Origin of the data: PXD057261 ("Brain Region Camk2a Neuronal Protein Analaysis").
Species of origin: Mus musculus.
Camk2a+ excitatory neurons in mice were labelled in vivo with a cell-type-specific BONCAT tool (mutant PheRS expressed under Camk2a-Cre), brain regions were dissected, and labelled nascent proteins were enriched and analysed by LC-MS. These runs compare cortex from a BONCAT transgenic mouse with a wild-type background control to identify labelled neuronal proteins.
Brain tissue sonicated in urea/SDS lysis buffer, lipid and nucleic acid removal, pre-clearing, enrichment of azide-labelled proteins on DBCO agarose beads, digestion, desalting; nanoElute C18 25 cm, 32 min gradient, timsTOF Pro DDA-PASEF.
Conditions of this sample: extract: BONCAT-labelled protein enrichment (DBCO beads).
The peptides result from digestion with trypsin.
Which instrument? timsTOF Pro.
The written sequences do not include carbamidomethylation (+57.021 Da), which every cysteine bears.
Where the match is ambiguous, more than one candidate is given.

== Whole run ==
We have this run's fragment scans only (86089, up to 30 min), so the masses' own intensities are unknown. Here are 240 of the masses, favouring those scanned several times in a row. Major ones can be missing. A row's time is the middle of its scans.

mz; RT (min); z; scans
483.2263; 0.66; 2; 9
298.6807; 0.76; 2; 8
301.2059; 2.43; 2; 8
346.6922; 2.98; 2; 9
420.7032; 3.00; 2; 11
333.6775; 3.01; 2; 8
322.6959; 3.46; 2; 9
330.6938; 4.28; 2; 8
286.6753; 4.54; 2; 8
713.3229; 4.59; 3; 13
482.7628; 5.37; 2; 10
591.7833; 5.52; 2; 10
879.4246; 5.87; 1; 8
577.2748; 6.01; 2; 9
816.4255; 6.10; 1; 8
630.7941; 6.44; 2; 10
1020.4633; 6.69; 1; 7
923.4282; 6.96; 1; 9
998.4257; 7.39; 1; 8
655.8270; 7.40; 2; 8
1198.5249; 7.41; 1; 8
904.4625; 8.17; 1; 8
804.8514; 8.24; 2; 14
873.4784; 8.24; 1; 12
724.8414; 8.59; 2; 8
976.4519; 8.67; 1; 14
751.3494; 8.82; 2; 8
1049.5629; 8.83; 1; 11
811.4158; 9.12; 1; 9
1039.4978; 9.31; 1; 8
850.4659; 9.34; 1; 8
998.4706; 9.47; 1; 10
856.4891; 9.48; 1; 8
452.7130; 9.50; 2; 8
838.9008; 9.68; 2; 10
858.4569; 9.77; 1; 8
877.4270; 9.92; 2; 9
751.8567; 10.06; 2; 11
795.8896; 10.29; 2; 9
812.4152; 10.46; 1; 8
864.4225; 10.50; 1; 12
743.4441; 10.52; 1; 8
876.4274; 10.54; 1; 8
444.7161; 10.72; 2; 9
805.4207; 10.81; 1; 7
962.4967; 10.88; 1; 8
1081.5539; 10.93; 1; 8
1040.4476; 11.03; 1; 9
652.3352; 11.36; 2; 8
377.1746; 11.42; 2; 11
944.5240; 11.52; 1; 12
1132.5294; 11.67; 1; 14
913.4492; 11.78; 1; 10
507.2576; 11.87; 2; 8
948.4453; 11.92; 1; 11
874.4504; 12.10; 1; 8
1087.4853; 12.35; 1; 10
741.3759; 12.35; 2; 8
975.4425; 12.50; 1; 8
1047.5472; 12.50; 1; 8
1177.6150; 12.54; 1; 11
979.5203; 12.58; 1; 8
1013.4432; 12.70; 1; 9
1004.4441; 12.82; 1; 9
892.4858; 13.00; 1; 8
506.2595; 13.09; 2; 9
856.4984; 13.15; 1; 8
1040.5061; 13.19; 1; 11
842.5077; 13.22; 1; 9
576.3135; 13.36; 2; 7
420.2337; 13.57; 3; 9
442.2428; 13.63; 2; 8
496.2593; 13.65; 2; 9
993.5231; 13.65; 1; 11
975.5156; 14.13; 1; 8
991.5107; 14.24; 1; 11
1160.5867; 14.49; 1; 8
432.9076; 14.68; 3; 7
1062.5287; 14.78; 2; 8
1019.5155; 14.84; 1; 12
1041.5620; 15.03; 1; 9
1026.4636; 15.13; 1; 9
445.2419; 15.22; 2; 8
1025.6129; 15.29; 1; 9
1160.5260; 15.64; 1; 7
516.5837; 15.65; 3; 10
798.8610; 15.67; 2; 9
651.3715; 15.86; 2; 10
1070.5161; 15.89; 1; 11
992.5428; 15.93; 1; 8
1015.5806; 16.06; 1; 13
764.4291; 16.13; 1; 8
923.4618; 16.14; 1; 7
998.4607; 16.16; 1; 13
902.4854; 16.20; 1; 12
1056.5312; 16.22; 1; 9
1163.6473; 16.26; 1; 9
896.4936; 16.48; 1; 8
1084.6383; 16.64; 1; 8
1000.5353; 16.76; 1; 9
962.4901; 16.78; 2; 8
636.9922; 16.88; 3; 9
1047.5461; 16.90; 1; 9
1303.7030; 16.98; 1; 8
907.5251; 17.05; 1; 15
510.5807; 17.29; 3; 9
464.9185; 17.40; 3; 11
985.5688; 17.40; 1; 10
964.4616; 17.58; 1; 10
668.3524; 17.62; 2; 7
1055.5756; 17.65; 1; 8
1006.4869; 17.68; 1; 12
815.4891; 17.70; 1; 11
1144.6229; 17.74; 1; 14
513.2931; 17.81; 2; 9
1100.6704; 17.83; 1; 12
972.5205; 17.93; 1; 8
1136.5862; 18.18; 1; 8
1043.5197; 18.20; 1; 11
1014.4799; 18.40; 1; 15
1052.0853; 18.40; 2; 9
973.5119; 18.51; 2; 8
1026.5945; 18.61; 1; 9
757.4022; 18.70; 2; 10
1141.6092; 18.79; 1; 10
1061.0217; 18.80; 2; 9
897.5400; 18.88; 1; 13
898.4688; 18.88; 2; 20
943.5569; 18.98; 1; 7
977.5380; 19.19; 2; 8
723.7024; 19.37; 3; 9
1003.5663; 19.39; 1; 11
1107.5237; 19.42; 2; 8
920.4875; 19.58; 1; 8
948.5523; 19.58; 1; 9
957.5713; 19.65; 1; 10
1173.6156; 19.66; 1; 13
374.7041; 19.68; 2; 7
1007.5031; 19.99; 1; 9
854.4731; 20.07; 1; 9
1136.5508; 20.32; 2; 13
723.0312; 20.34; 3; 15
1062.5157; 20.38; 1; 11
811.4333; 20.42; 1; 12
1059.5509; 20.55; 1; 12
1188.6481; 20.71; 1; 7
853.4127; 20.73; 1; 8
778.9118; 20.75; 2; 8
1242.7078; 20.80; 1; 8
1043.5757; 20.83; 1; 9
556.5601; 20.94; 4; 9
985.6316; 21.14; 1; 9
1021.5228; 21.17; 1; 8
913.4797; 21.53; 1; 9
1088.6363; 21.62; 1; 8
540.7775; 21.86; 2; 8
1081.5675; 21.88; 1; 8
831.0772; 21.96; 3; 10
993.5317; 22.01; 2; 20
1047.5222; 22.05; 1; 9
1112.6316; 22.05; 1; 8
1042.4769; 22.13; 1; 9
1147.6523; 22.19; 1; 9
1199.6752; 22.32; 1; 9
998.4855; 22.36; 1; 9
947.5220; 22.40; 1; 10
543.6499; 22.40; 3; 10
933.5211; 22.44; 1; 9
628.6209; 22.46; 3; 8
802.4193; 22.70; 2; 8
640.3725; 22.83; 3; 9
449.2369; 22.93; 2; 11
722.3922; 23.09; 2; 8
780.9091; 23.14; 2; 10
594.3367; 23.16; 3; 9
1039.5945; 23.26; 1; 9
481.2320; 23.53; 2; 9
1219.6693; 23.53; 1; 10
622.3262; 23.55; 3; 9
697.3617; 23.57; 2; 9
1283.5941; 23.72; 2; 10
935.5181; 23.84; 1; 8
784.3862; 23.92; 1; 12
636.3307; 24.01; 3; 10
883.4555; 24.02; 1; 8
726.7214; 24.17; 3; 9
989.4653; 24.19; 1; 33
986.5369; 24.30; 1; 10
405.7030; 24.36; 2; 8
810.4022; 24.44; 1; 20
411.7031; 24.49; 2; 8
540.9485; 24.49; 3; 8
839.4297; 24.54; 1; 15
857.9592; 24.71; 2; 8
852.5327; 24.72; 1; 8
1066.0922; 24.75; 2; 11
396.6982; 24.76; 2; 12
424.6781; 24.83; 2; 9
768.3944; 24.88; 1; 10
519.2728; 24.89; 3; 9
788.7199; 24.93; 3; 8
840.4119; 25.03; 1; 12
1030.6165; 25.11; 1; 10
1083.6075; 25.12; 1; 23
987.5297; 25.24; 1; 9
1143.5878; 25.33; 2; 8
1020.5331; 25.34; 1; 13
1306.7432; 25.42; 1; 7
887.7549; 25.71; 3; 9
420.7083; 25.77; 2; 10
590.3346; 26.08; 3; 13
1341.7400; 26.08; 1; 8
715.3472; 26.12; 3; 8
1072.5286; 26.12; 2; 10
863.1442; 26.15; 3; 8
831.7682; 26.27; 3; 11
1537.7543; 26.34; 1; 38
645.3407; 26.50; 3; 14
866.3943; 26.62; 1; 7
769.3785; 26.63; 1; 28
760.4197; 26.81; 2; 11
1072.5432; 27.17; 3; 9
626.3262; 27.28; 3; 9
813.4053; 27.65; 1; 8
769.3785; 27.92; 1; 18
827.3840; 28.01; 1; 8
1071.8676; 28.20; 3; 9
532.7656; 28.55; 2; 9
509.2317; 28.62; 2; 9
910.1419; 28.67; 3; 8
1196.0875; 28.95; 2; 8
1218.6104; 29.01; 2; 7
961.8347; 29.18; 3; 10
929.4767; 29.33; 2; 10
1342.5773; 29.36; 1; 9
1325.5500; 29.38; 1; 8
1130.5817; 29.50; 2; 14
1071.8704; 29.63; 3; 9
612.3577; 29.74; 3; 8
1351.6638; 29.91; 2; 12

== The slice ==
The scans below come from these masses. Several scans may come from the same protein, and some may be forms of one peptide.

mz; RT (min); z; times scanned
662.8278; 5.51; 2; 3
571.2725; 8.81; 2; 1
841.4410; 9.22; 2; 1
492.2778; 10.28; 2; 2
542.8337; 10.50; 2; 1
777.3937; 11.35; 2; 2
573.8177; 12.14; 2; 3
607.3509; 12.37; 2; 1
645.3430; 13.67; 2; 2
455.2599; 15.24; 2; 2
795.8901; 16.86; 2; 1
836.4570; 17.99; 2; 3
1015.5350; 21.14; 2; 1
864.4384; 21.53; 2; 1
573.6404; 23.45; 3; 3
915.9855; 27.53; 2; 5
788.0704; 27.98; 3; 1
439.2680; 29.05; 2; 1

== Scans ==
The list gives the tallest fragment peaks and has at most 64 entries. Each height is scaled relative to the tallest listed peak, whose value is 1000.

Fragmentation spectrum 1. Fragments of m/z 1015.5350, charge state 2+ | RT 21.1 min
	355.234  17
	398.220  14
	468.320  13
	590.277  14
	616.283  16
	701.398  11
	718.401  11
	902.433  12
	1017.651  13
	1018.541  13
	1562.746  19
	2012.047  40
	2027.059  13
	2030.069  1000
Interpreted peaks:
m/z 590.277: y5
m/z 1562.746: y14
m/z 355.234: b4
m/z 468.320: b5
m/z 2030.069: precursor
Possible peptides: {"GALLLSSGELEELKAENEK": "possible"}

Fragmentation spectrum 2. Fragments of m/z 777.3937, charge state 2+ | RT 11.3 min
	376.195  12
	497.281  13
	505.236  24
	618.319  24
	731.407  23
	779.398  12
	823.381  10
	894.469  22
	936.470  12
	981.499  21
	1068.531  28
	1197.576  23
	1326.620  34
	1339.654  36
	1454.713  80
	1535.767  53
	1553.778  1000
Interpreted peaks:
m/z 376.195: y3
m/z 505.236: y4
m/z 618.319: y5
m/z 731.407: y6
m/z 894.469: y7
m/z 981.499: y8
m/z 1068.531: y9
m/z 1197.576: y10
m/z 1326.620: y11
m/z 1454.713: y12
m/z 823.381: b7
m/z 936.470: b8
m/z 1553.778: precursor
Possible peptides: {"VKEESSYLLESNR": "confident"}

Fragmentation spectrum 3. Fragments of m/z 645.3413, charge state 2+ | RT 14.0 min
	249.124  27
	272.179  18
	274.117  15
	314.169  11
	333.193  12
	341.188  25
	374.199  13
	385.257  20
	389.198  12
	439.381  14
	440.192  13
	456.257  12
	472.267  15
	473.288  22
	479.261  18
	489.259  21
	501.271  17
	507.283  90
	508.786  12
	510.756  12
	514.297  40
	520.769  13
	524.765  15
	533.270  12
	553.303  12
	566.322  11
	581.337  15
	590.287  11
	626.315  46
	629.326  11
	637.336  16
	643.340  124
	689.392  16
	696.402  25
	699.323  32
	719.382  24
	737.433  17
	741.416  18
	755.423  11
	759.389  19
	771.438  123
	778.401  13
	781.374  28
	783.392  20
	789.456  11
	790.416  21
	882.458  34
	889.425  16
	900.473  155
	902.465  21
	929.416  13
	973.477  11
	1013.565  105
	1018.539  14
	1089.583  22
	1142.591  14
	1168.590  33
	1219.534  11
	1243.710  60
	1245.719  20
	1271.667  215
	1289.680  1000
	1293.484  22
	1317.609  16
Interpreted peaks:
m/z 385.257: y3
m/z 514.297: y4
m/z 643.340: y5
m/z 771.438: y6
m/z 900.473: y7
m/z 1013.565: y8
m/z 507.283: y8(2+)
m/z 626.315: y5-NH3
m/z 882.458: y7-H2O
m/z 629.326: b5-H2O
m/z 249.124: a2
m/z 1289.680: precursor
Possible peptides: {"EFLEKEELPR": "confident"}

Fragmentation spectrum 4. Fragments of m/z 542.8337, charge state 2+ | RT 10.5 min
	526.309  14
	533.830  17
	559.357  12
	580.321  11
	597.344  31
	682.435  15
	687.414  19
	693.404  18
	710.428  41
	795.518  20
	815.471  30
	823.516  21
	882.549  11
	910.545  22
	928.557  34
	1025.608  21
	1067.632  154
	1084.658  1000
Interpreted peaks:
m/z 559.357: y5
m/z 687.414: y6
m/z 815.471: y7
m/z 928.557: y8
m/z 526.309: b4
m/z 597.344: b5
m/z 710.428: b6
m/z 823.516: b7
m/z 910.545: b8
m/z 580.321: b5-NH3
m/z 693.404: b6-NH3
m/z 682.435: a6
m/z 795.518: a7
m/z 882.549: a8
m/z 533.830: precursor-H2O(2+)
m/z 1084.658: precursor
Possible peptides: {"RLQQALLSR": "confident"}

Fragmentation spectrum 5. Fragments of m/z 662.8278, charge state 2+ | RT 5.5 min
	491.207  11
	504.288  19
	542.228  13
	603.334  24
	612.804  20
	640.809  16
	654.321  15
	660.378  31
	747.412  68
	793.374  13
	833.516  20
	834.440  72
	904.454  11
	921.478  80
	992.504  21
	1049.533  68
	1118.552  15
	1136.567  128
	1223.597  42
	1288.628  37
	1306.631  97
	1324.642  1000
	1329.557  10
Interpreted peaks:
m/z 504.288: y4
m/z 660.378: y6
m/z 747.412: y7
m/z 834.440: y8
m/z 921.478: y9
m/z 992.504: y10
m/z 1049.533: y11
m/z 1136.567: y12
m/z 1223.597: y13
m/z 491.207: b6
m/z 904.454: y9-NH3
m/z 1118.552: y12-H2O
m/z 654.321: precursor-NH3(2+)
m/z 1324.642: precursor
Possible peptides: {"TSSGASSSGVSNRK": "confident"}

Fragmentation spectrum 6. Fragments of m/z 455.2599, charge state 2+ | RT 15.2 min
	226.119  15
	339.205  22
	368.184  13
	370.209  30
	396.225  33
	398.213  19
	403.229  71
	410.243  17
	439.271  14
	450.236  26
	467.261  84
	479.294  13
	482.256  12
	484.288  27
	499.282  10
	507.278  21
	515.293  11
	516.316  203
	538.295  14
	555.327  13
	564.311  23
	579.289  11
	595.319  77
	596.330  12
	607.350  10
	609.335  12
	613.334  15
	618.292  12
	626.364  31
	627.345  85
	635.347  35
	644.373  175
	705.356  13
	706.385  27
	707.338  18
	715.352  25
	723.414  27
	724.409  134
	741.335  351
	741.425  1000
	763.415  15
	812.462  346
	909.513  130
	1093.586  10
Interpreted peaks:
m/z 403.229: y4
m/z 516.316: y5
m/z 644.373: y6
m/z 741.425: y7
m/z 812.462: y8
m/z 564.311: b6
m/z 635.347: b7
m/z 763.415: b8
m/z 499.282: y5-NH3
m/z 627.345: y6-NH3
m/z 724.409: y7-NH3
m/z 909.513: precursor
m/z 226.119: int PQ
m/z 339.205: int PQL
m/z 370.209: int QLGA
m/z 396.225: int PQLG
m/z 410.243: int APQL
m/z 467.261: int PQLGA
m/z 595.319: int PQLGAQ
Possible peptides: {"PAPQLGAQK": "confident"}

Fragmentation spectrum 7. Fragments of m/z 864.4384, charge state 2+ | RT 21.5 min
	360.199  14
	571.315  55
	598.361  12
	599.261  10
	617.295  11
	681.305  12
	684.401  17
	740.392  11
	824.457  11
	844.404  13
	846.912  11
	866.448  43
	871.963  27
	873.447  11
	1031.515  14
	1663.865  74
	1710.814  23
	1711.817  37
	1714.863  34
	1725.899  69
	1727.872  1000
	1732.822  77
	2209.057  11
Interpreted peaks:
m/z 360.199: b3
m/z 617.295: b5
m/z 1727.872: precursor
Possible peptides: {"M[Oxidation]LVQEFNTQVALYR": "possible"}

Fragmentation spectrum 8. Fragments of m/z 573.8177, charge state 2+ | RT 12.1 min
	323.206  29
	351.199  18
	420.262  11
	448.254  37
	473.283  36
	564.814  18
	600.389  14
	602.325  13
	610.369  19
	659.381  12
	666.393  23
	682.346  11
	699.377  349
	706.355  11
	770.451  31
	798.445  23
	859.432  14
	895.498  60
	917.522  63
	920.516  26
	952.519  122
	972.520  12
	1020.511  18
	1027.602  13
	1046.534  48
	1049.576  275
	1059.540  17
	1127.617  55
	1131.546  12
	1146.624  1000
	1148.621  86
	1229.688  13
Interpreted peaks:
m/z 473.283: y4
m/z 602.325: y5
m/z 699.377: y6
m/z 798.445: y7
m/z 895.498: y8
m/z 952.519: y9
m/z 1049.576: y10
m/z 448.254: b5
m/z 859.432: b9
m/z 972.520: b10
m/z 682.346: y6-NH3
m/z 420.262: a5
m/z 564.814: precursor-H2O(2+)
m/z 1146.624: precursor
Possible peptides: {"PPGPVPEGQIR": "confident"}

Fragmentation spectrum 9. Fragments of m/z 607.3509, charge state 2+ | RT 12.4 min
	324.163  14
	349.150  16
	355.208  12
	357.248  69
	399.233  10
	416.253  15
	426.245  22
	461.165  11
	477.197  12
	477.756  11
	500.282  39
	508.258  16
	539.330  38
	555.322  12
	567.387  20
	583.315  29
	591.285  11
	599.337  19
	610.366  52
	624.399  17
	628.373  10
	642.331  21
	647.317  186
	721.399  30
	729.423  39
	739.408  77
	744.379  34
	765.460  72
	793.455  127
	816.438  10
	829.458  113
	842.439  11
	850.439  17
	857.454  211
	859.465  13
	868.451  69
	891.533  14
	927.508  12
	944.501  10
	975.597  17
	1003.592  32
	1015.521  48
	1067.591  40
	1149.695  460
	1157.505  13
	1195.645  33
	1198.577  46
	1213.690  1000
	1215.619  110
Interpreted peaks:
m/z 357.248: y3
m/z 567.387: y5
m/z 944.501: y8
m/z 399.233: b3
m/z 500.282: b4
m/z 647.317: b5
m/z 324.163: b5(2+)
m/z 744.379: b6
m/z 857.454: b7
m/z 477.756: b8(2+)
m/z 1067.591: b9
m/z 583.315: b5-CH4SO
m/z 793.455: b7-CH4SO
m/z 1003.592: b9-CH4SO
m/z 829.458: a7
m/z 1213.690: precursor
Possible peptides: {"LRETM[Oxidation]PLPLK": "confident"}

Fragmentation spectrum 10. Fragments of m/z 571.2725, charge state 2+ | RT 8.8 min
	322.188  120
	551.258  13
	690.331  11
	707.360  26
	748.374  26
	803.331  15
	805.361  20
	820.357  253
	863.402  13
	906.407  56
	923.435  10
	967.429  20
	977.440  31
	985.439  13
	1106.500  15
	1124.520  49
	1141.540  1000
Interpreted peaks:
m/z 322.188: y2
m/z 551.258: y4
m/z 707.360: y5
m/z 923.435: y7
m/z 820.357: b7
m/z 967.429: b8
m/z 690.331: y5-NH3
m/z 805.361: y6-NH3
m/z 906.407: y7-NH3
m/z 977.440: y8-NH3
m/z 803.331: b7-NH3
m/z 1141.540: precursor
Possible peptides: {"FATDRNDFR": "confident"}

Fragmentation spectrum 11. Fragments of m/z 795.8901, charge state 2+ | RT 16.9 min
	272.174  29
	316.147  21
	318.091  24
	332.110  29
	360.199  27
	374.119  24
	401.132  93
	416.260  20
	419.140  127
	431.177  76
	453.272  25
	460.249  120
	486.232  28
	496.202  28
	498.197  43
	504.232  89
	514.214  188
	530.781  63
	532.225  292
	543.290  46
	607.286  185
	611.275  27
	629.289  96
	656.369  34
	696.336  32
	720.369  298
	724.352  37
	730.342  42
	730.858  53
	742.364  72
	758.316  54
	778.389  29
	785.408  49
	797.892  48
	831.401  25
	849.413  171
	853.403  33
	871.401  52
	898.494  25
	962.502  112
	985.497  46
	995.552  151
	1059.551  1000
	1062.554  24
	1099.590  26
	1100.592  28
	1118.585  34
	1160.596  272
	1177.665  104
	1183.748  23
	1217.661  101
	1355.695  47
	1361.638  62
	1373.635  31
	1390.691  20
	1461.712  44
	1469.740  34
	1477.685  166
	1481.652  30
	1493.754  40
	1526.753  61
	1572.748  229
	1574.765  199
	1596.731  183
Interpreted peaks:
m/z 272.174: y2
m/z 460.249: y4
m/z 607.286: y5
m/z 720.369: y6
m/z 849.413: y7
m/z 962.502: y8
m/z 1059.551: y9
m/z 1160.596: y10
m/z 1477.685: y13
m/z 316.147: b3
m/z 431.177: b4
m/z 532.225: b5
m/z 742.364: b7
m/z 871.401: b8
m/z 543.290: y5-CH4SO
m/z 656.369: y6-CH4SO
m/z 831.401: y7-H2O
m/z 898.494: y8-CH4SO
m/z 995.552: y9-CH4SO
m/z 1373.635: y12-NH3
m/z 730.342: y13-H2O(2+)
m/z 514.214: b5-H2O
m/z 611.275: b6-H2O
m/z 724.352: b7-H2O
m/z 853.403: b8-H2O
m/z 504.232: a5
m/z 318.091: int SDD
m/z 332.110: int DDT
m/z 419.140: int SDDT
m/z 453.272: int PLEI
Possible peptides: {"ISDDTPLEIM[Oxidation]TSPR": "confident"}

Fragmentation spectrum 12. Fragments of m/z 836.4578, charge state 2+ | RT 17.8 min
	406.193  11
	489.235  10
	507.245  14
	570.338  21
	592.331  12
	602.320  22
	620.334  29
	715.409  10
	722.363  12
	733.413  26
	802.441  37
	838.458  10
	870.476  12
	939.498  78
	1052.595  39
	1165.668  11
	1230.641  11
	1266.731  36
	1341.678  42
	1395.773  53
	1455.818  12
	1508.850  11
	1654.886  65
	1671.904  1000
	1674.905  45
Interpreted peaks:
m/z 715.409: y6
m/z 802.441: y7
m/z 939.498: y8
m/z 1052.595: y9
m/z 1165.668: y10
m/z 1266.731: y11
m/z 1395.773: y12
m/z 1508.850: y13
m/z 406.193: b3
m/z 507.245: b4
m/z 620.334: b5
m/z 733.413: b6
m/z 870.476: b7
m/z 1341.678: b11
m/z 489.235: b4-H2O
m/z 602.320: b5-H2O
m/z 592.331: a5
m/z 1671.904: precursor
Possible peptides: {"YLETLLHSQQQLAK": "confident"}

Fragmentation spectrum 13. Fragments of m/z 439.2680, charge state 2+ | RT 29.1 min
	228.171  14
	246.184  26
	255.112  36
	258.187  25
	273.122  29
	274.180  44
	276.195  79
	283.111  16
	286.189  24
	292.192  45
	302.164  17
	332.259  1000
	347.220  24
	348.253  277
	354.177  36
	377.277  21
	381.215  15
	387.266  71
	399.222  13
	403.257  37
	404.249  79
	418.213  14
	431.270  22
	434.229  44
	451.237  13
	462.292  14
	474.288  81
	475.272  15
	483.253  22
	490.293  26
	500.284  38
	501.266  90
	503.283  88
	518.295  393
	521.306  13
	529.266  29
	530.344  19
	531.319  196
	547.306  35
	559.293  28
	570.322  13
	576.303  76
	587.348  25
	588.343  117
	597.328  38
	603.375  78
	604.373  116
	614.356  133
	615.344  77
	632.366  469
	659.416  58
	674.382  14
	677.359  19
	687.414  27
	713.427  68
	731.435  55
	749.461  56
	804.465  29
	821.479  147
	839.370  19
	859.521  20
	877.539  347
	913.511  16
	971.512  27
Interpreted peaks: nothing assigned
Possible peptides: no confident match

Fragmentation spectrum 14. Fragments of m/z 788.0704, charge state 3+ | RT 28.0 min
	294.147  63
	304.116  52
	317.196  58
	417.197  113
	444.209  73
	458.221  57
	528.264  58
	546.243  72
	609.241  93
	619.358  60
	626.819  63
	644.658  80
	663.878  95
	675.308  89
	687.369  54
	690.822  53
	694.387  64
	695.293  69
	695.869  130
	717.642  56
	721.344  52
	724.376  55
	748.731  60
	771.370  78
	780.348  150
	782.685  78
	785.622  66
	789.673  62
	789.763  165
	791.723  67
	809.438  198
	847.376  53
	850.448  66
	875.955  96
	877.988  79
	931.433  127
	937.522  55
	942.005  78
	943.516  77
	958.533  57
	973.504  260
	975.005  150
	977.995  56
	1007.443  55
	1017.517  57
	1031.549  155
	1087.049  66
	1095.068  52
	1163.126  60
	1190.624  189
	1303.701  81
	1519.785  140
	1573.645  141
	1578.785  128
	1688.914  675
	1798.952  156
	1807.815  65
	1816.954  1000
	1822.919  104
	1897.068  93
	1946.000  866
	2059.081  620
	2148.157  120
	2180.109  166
Interpreted peaks:
m/z 294.147: y2
m/z 1190.624: y10
m/z 1303.701: y11
m/z 695.869: y12(2+)
m/z 809.438: y14(2+)
m/z 1688.914: y15
m/z 1816.954: y16
m/z 1946.000: y17
m/z 973.504: y17(2+)
m/z 2059.081: y18
m/z 304.116: b3
m/z 417.197: b4
m/z 546.243: b5
m/z 687.369: y12-NH3(2+)
m/z 1798.952: y16-H2O
m/z 444.209: int QSLD
Possible peptides: {"SSEIEQAVQSLDRNGIDLLM[Oxidation]K": "probable"}

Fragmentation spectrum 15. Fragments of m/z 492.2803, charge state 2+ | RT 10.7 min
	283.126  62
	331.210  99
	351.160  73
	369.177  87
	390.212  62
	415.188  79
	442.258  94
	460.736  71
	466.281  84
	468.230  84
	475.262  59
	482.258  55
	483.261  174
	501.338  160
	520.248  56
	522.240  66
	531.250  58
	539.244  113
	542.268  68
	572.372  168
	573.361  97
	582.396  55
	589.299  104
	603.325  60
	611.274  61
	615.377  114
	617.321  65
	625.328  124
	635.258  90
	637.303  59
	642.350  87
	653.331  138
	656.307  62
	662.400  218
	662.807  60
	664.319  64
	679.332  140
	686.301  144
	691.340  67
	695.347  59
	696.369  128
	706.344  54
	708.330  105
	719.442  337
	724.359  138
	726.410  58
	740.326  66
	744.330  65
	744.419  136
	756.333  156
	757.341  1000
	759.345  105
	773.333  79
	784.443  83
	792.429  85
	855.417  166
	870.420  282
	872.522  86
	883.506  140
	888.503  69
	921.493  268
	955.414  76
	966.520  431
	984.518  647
Interpreted peaks:
m/z 501.338: y5
m/z 615.377: y6
m/z 744.419: y7
m/z 872.522: y8
m/z 369.177: b3
m/z 653.331: b6
m/z 724.359: b7
m/z 726.410: y7-H2O
m/z 351.160: b3-H2O
m/z 522.240: b5-H2O
m/z 706.344: b7-H2O
m/z 625.328: a6
m/z 696.369: a7
Possible peptides: {"[Gln->pyro-Glu]-QKENGLALK": "probable"}

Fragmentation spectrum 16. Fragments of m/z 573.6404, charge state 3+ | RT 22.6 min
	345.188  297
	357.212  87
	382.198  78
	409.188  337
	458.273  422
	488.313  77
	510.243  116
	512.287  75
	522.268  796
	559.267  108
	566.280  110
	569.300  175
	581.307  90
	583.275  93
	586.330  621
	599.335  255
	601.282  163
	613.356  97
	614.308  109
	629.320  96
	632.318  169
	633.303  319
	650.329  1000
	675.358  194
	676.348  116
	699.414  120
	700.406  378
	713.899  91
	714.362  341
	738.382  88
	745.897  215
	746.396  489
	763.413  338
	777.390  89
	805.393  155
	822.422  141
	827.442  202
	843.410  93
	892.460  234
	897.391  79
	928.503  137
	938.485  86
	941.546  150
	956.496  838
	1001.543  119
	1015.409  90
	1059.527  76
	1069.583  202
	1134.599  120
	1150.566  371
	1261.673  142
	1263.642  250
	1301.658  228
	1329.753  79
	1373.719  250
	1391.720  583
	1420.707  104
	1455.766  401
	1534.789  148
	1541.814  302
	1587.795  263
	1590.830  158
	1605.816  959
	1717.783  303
Interpreted peaks:
m/z 409.188: y3
m/z 522.268: y4
m/z 650.329: y5
m/z 763.413: y6
m/z 892.460: y7
m/z 1134.599: y9
m/z 1391.720: y11
m/z 745.897: y12(2+)
m/z 1605.816: y13
m/z 714.362: b6
m/z 827.442: b7
m/z 956.496: b8
m/z 1069.583: b9
m/z 345.188: y3-CH4SO
m/z 458.273: y4-CH4SO
m/z 586.330: y5-CH4SO
m/z 632.318: y5-H2O
m/z 633.303: y5-NH3
m/z 699.414: y6-CH4SO
m/z 746.396: y6-NH3
m/z 941.546: y8-CH4SO
m/z 1373.719: y11-H2O
m/z 713.899: y12-CH4SO(2+)
m/z 1541.814: y13-CH4SO
m/z 1587.795: y13-H2O
m/z 938.485: b8-H2O
m/z 928.503: a8
m/z 357.212: int VEK
Possible peptides: {"LDVEKELELQISM[Oxidation]R": "confident"}

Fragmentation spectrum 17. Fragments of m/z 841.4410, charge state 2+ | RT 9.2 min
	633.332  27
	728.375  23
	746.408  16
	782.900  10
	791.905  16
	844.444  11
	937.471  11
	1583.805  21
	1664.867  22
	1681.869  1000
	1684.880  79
Interpreted peaks:
m/z 633.332: y5
m/z 746.408: y6
m/z 791.905: y13(2+)
m/z 782.900: y13-H2O(2+)
m/z 1681.869: precursor
Possible peptides: {"VKEESSYLLESNRK": "possible"}

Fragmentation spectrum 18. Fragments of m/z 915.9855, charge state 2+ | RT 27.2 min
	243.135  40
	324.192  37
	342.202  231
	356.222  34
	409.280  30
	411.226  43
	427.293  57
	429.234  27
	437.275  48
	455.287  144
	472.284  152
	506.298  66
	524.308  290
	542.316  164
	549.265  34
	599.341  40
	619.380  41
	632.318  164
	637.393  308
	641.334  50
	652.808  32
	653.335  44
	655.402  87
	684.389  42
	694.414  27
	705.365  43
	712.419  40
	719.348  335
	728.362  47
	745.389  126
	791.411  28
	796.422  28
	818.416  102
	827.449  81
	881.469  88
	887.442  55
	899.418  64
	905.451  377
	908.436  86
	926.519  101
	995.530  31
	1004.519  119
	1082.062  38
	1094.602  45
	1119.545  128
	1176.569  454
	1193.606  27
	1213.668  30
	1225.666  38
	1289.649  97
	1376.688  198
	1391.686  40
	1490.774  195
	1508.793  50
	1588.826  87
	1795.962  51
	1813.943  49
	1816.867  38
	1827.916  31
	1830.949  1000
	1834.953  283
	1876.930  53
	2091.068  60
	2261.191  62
Interpreted peaks:
m/z 472.284: y4
m/z 632.318: y5
m/z 719.348: y6
m/z 818.416: y7
m/z 905.451: y8
m/z 1004.519: y9
m/z 1119.545: y10
m/z 1176.569: y11
m/z 1289.649: y12
m/z 1376.688: y13
m/z 745.389: y14(2+)
m/z 1588.826: y15
m/z 243.135: b2
m/z 342.202: b3
m/z 455.287: b4
m/z 542.316: b5
m/z 655.402: b6
m/z 712.419: b7
m/z 827.449: b8
m/z 926.519: b9
m/z 887.442: y8-H2O
m/z 324.192: b3-H2O
m/z 437.275: b4-H2O
m/z 524.308: b5-H2O
m/z 637.393: b6-H2O
m/z 694.414: b7-H2O
m/z 995.530: b10-H2O
m/z 1094.602: b11-H2O
m/z 427.293: a4
Possible peptides: {"ELVISIGDVSVSCPSLR": "confident"}

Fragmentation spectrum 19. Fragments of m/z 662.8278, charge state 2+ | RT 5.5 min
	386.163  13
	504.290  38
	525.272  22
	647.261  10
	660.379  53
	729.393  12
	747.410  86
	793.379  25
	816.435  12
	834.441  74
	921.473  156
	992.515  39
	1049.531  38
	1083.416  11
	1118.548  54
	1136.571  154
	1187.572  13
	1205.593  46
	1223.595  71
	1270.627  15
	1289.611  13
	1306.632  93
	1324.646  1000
Same precursor as scan 5 and at about the same time. Shared peaks include that scan's y6, y7, y8, y9, y10, y11, y12 and y13.
Interpreted peaks:
m/z 504.290: y4
m/z 660.379: y6
m/z 747.410: y7
m/z 834.441: y8
m/z 921.473: y9
m/z 992.515: y10
m/z 1049.531: y11
m/z 525.272: y11(2+)
m/z 1136.571: y12
m/z 1223.595: y13
m/z 729.393: y7-H2O
m/z 816.435: y8-H2O
m/z 1118.548: y12-H2O
m/z 1205.593: y13-H2O
m/z 386.163: b5-H2O
m/z 647.261: b8-H2O
m/z 1324.646: precursor
Possible peptides: {"TSSGASSSGVSNRK": "confident"}

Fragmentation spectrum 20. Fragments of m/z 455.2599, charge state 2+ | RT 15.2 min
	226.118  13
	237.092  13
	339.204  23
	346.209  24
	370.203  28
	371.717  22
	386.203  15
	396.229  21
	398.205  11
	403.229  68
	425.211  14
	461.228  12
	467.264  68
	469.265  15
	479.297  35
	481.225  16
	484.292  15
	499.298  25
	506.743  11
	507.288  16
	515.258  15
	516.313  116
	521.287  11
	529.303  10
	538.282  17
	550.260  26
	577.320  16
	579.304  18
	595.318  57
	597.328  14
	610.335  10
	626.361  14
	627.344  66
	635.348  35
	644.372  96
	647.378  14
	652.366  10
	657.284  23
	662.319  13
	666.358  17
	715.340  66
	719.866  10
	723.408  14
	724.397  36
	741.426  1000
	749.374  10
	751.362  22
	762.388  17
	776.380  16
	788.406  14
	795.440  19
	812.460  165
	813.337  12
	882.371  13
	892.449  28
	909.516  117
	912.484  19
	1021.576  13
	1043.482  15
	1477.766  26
Same precursor as scan 6 and at about the same time. The peaks in common include scan 6's b7, y4, y5, y6, y7 and y8.
Interpreted peaks:
m/z 346.209: y3
m/z 403.229: y4
m/z 516.313: y5
m/z 644.372: y6
m/z 741.426: y7
m/z 812.460: y8
m/z 507.288: b5
m/z 635.348: b7
m/z 386.203: y4-NH3
m/z 627.344: y6-NH3
m/z 724.397: y7-NH3
m/z 795.440: y8-NH3
m/z 479.297: a5
m/z 909.516: precursor
m/z 226.118: int PQ
m/z 339.204: int PQL
m/z 467.264: int PQLGA
m/z 595.318: int PQLGAQ
Possible peptides: {"PAPQLGAQK": "confident"}

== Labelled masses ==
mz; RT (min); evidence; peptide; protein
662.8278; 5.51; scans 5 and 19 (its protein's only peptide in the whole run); TSSGASSSGVSNRK; Kmt2a (rests on one peptide)
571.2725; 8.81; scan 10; FATDRNDFR; Tomm6
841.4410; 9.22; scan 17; VKEESSYLLESNRK (uncertain); Rufy3, if the peptide is right
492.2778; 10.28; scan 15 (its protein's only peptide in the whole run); [Gln->pyro-Glu]-QKENGLALK; Pank4 (rests on one peptide)
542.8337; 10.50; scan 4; RLQQALLSR; Abraxas2
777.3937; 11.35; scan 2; VKEESSYLLESNR; Rufy3
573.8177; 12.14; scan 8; PPGPVPEGQIR; Gsto1
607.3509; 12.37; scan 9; LRETM[Oxidation]PLPLK; Rgs7bp
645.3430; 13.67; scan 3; EFLEKEELPR; Snx1
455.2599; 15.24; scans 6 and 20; PAPQLGAQK; Bcas3
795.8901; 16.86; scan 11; ISDDTPLEIM[Oxidation]TSPR; Bcas3
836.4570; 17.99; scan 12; YLETLLHSQQQLAK; Snx1
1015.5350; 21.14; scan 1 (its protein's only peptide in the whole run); GALLLSSGELEELKAENEK (uncertain); Golgb1, if the peptide is right (rests on one peptide)
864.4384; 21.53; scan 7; M[Oxidation]LVQEFNTQVALYR (uncertain); Rgs7bp, if the peptide is right
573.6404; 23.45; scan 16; LDVEKELELQISM[Oxidation]R; Rufy3
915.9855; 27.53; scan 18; ELVISIGDVSVSCPSLR; Rgs7bp
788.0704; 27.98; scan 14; SSEIEQAVQSLDRNGIDLLM[Oxidation]K; Arpc5l
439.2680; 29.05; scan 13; not assigned; -

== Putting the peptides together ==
- Scans 2 and 16: 2 peptides of Protein RUFY3 (Rufy3, Q9D394). These scans cover residues 316-328 and 357-370 of its 469 residues. Scan 17 may belong here too.
- Scans 3 and 12: 2 peptides of Sorting nexin-1 (Snx1, Q9WV80). These scans cover residues 263-272 and 496-509 of its 522 residues.
- Scans 6, 11 and 20: 2 peptides of BCAS3 microtubule associated cell migration factor (Bcas3, Q8CCN5). These scans cover residues 130-138 and 638-651 of its 928 residues.
- Scans 9 and 18: 2 peptides of Regulator of G-protein signaling 7-binding protein (Rgs7bp, Q8BQP9). These scans cover residues 69-85 and 216-225 of its 257 residues. Scan 7 may belong here too.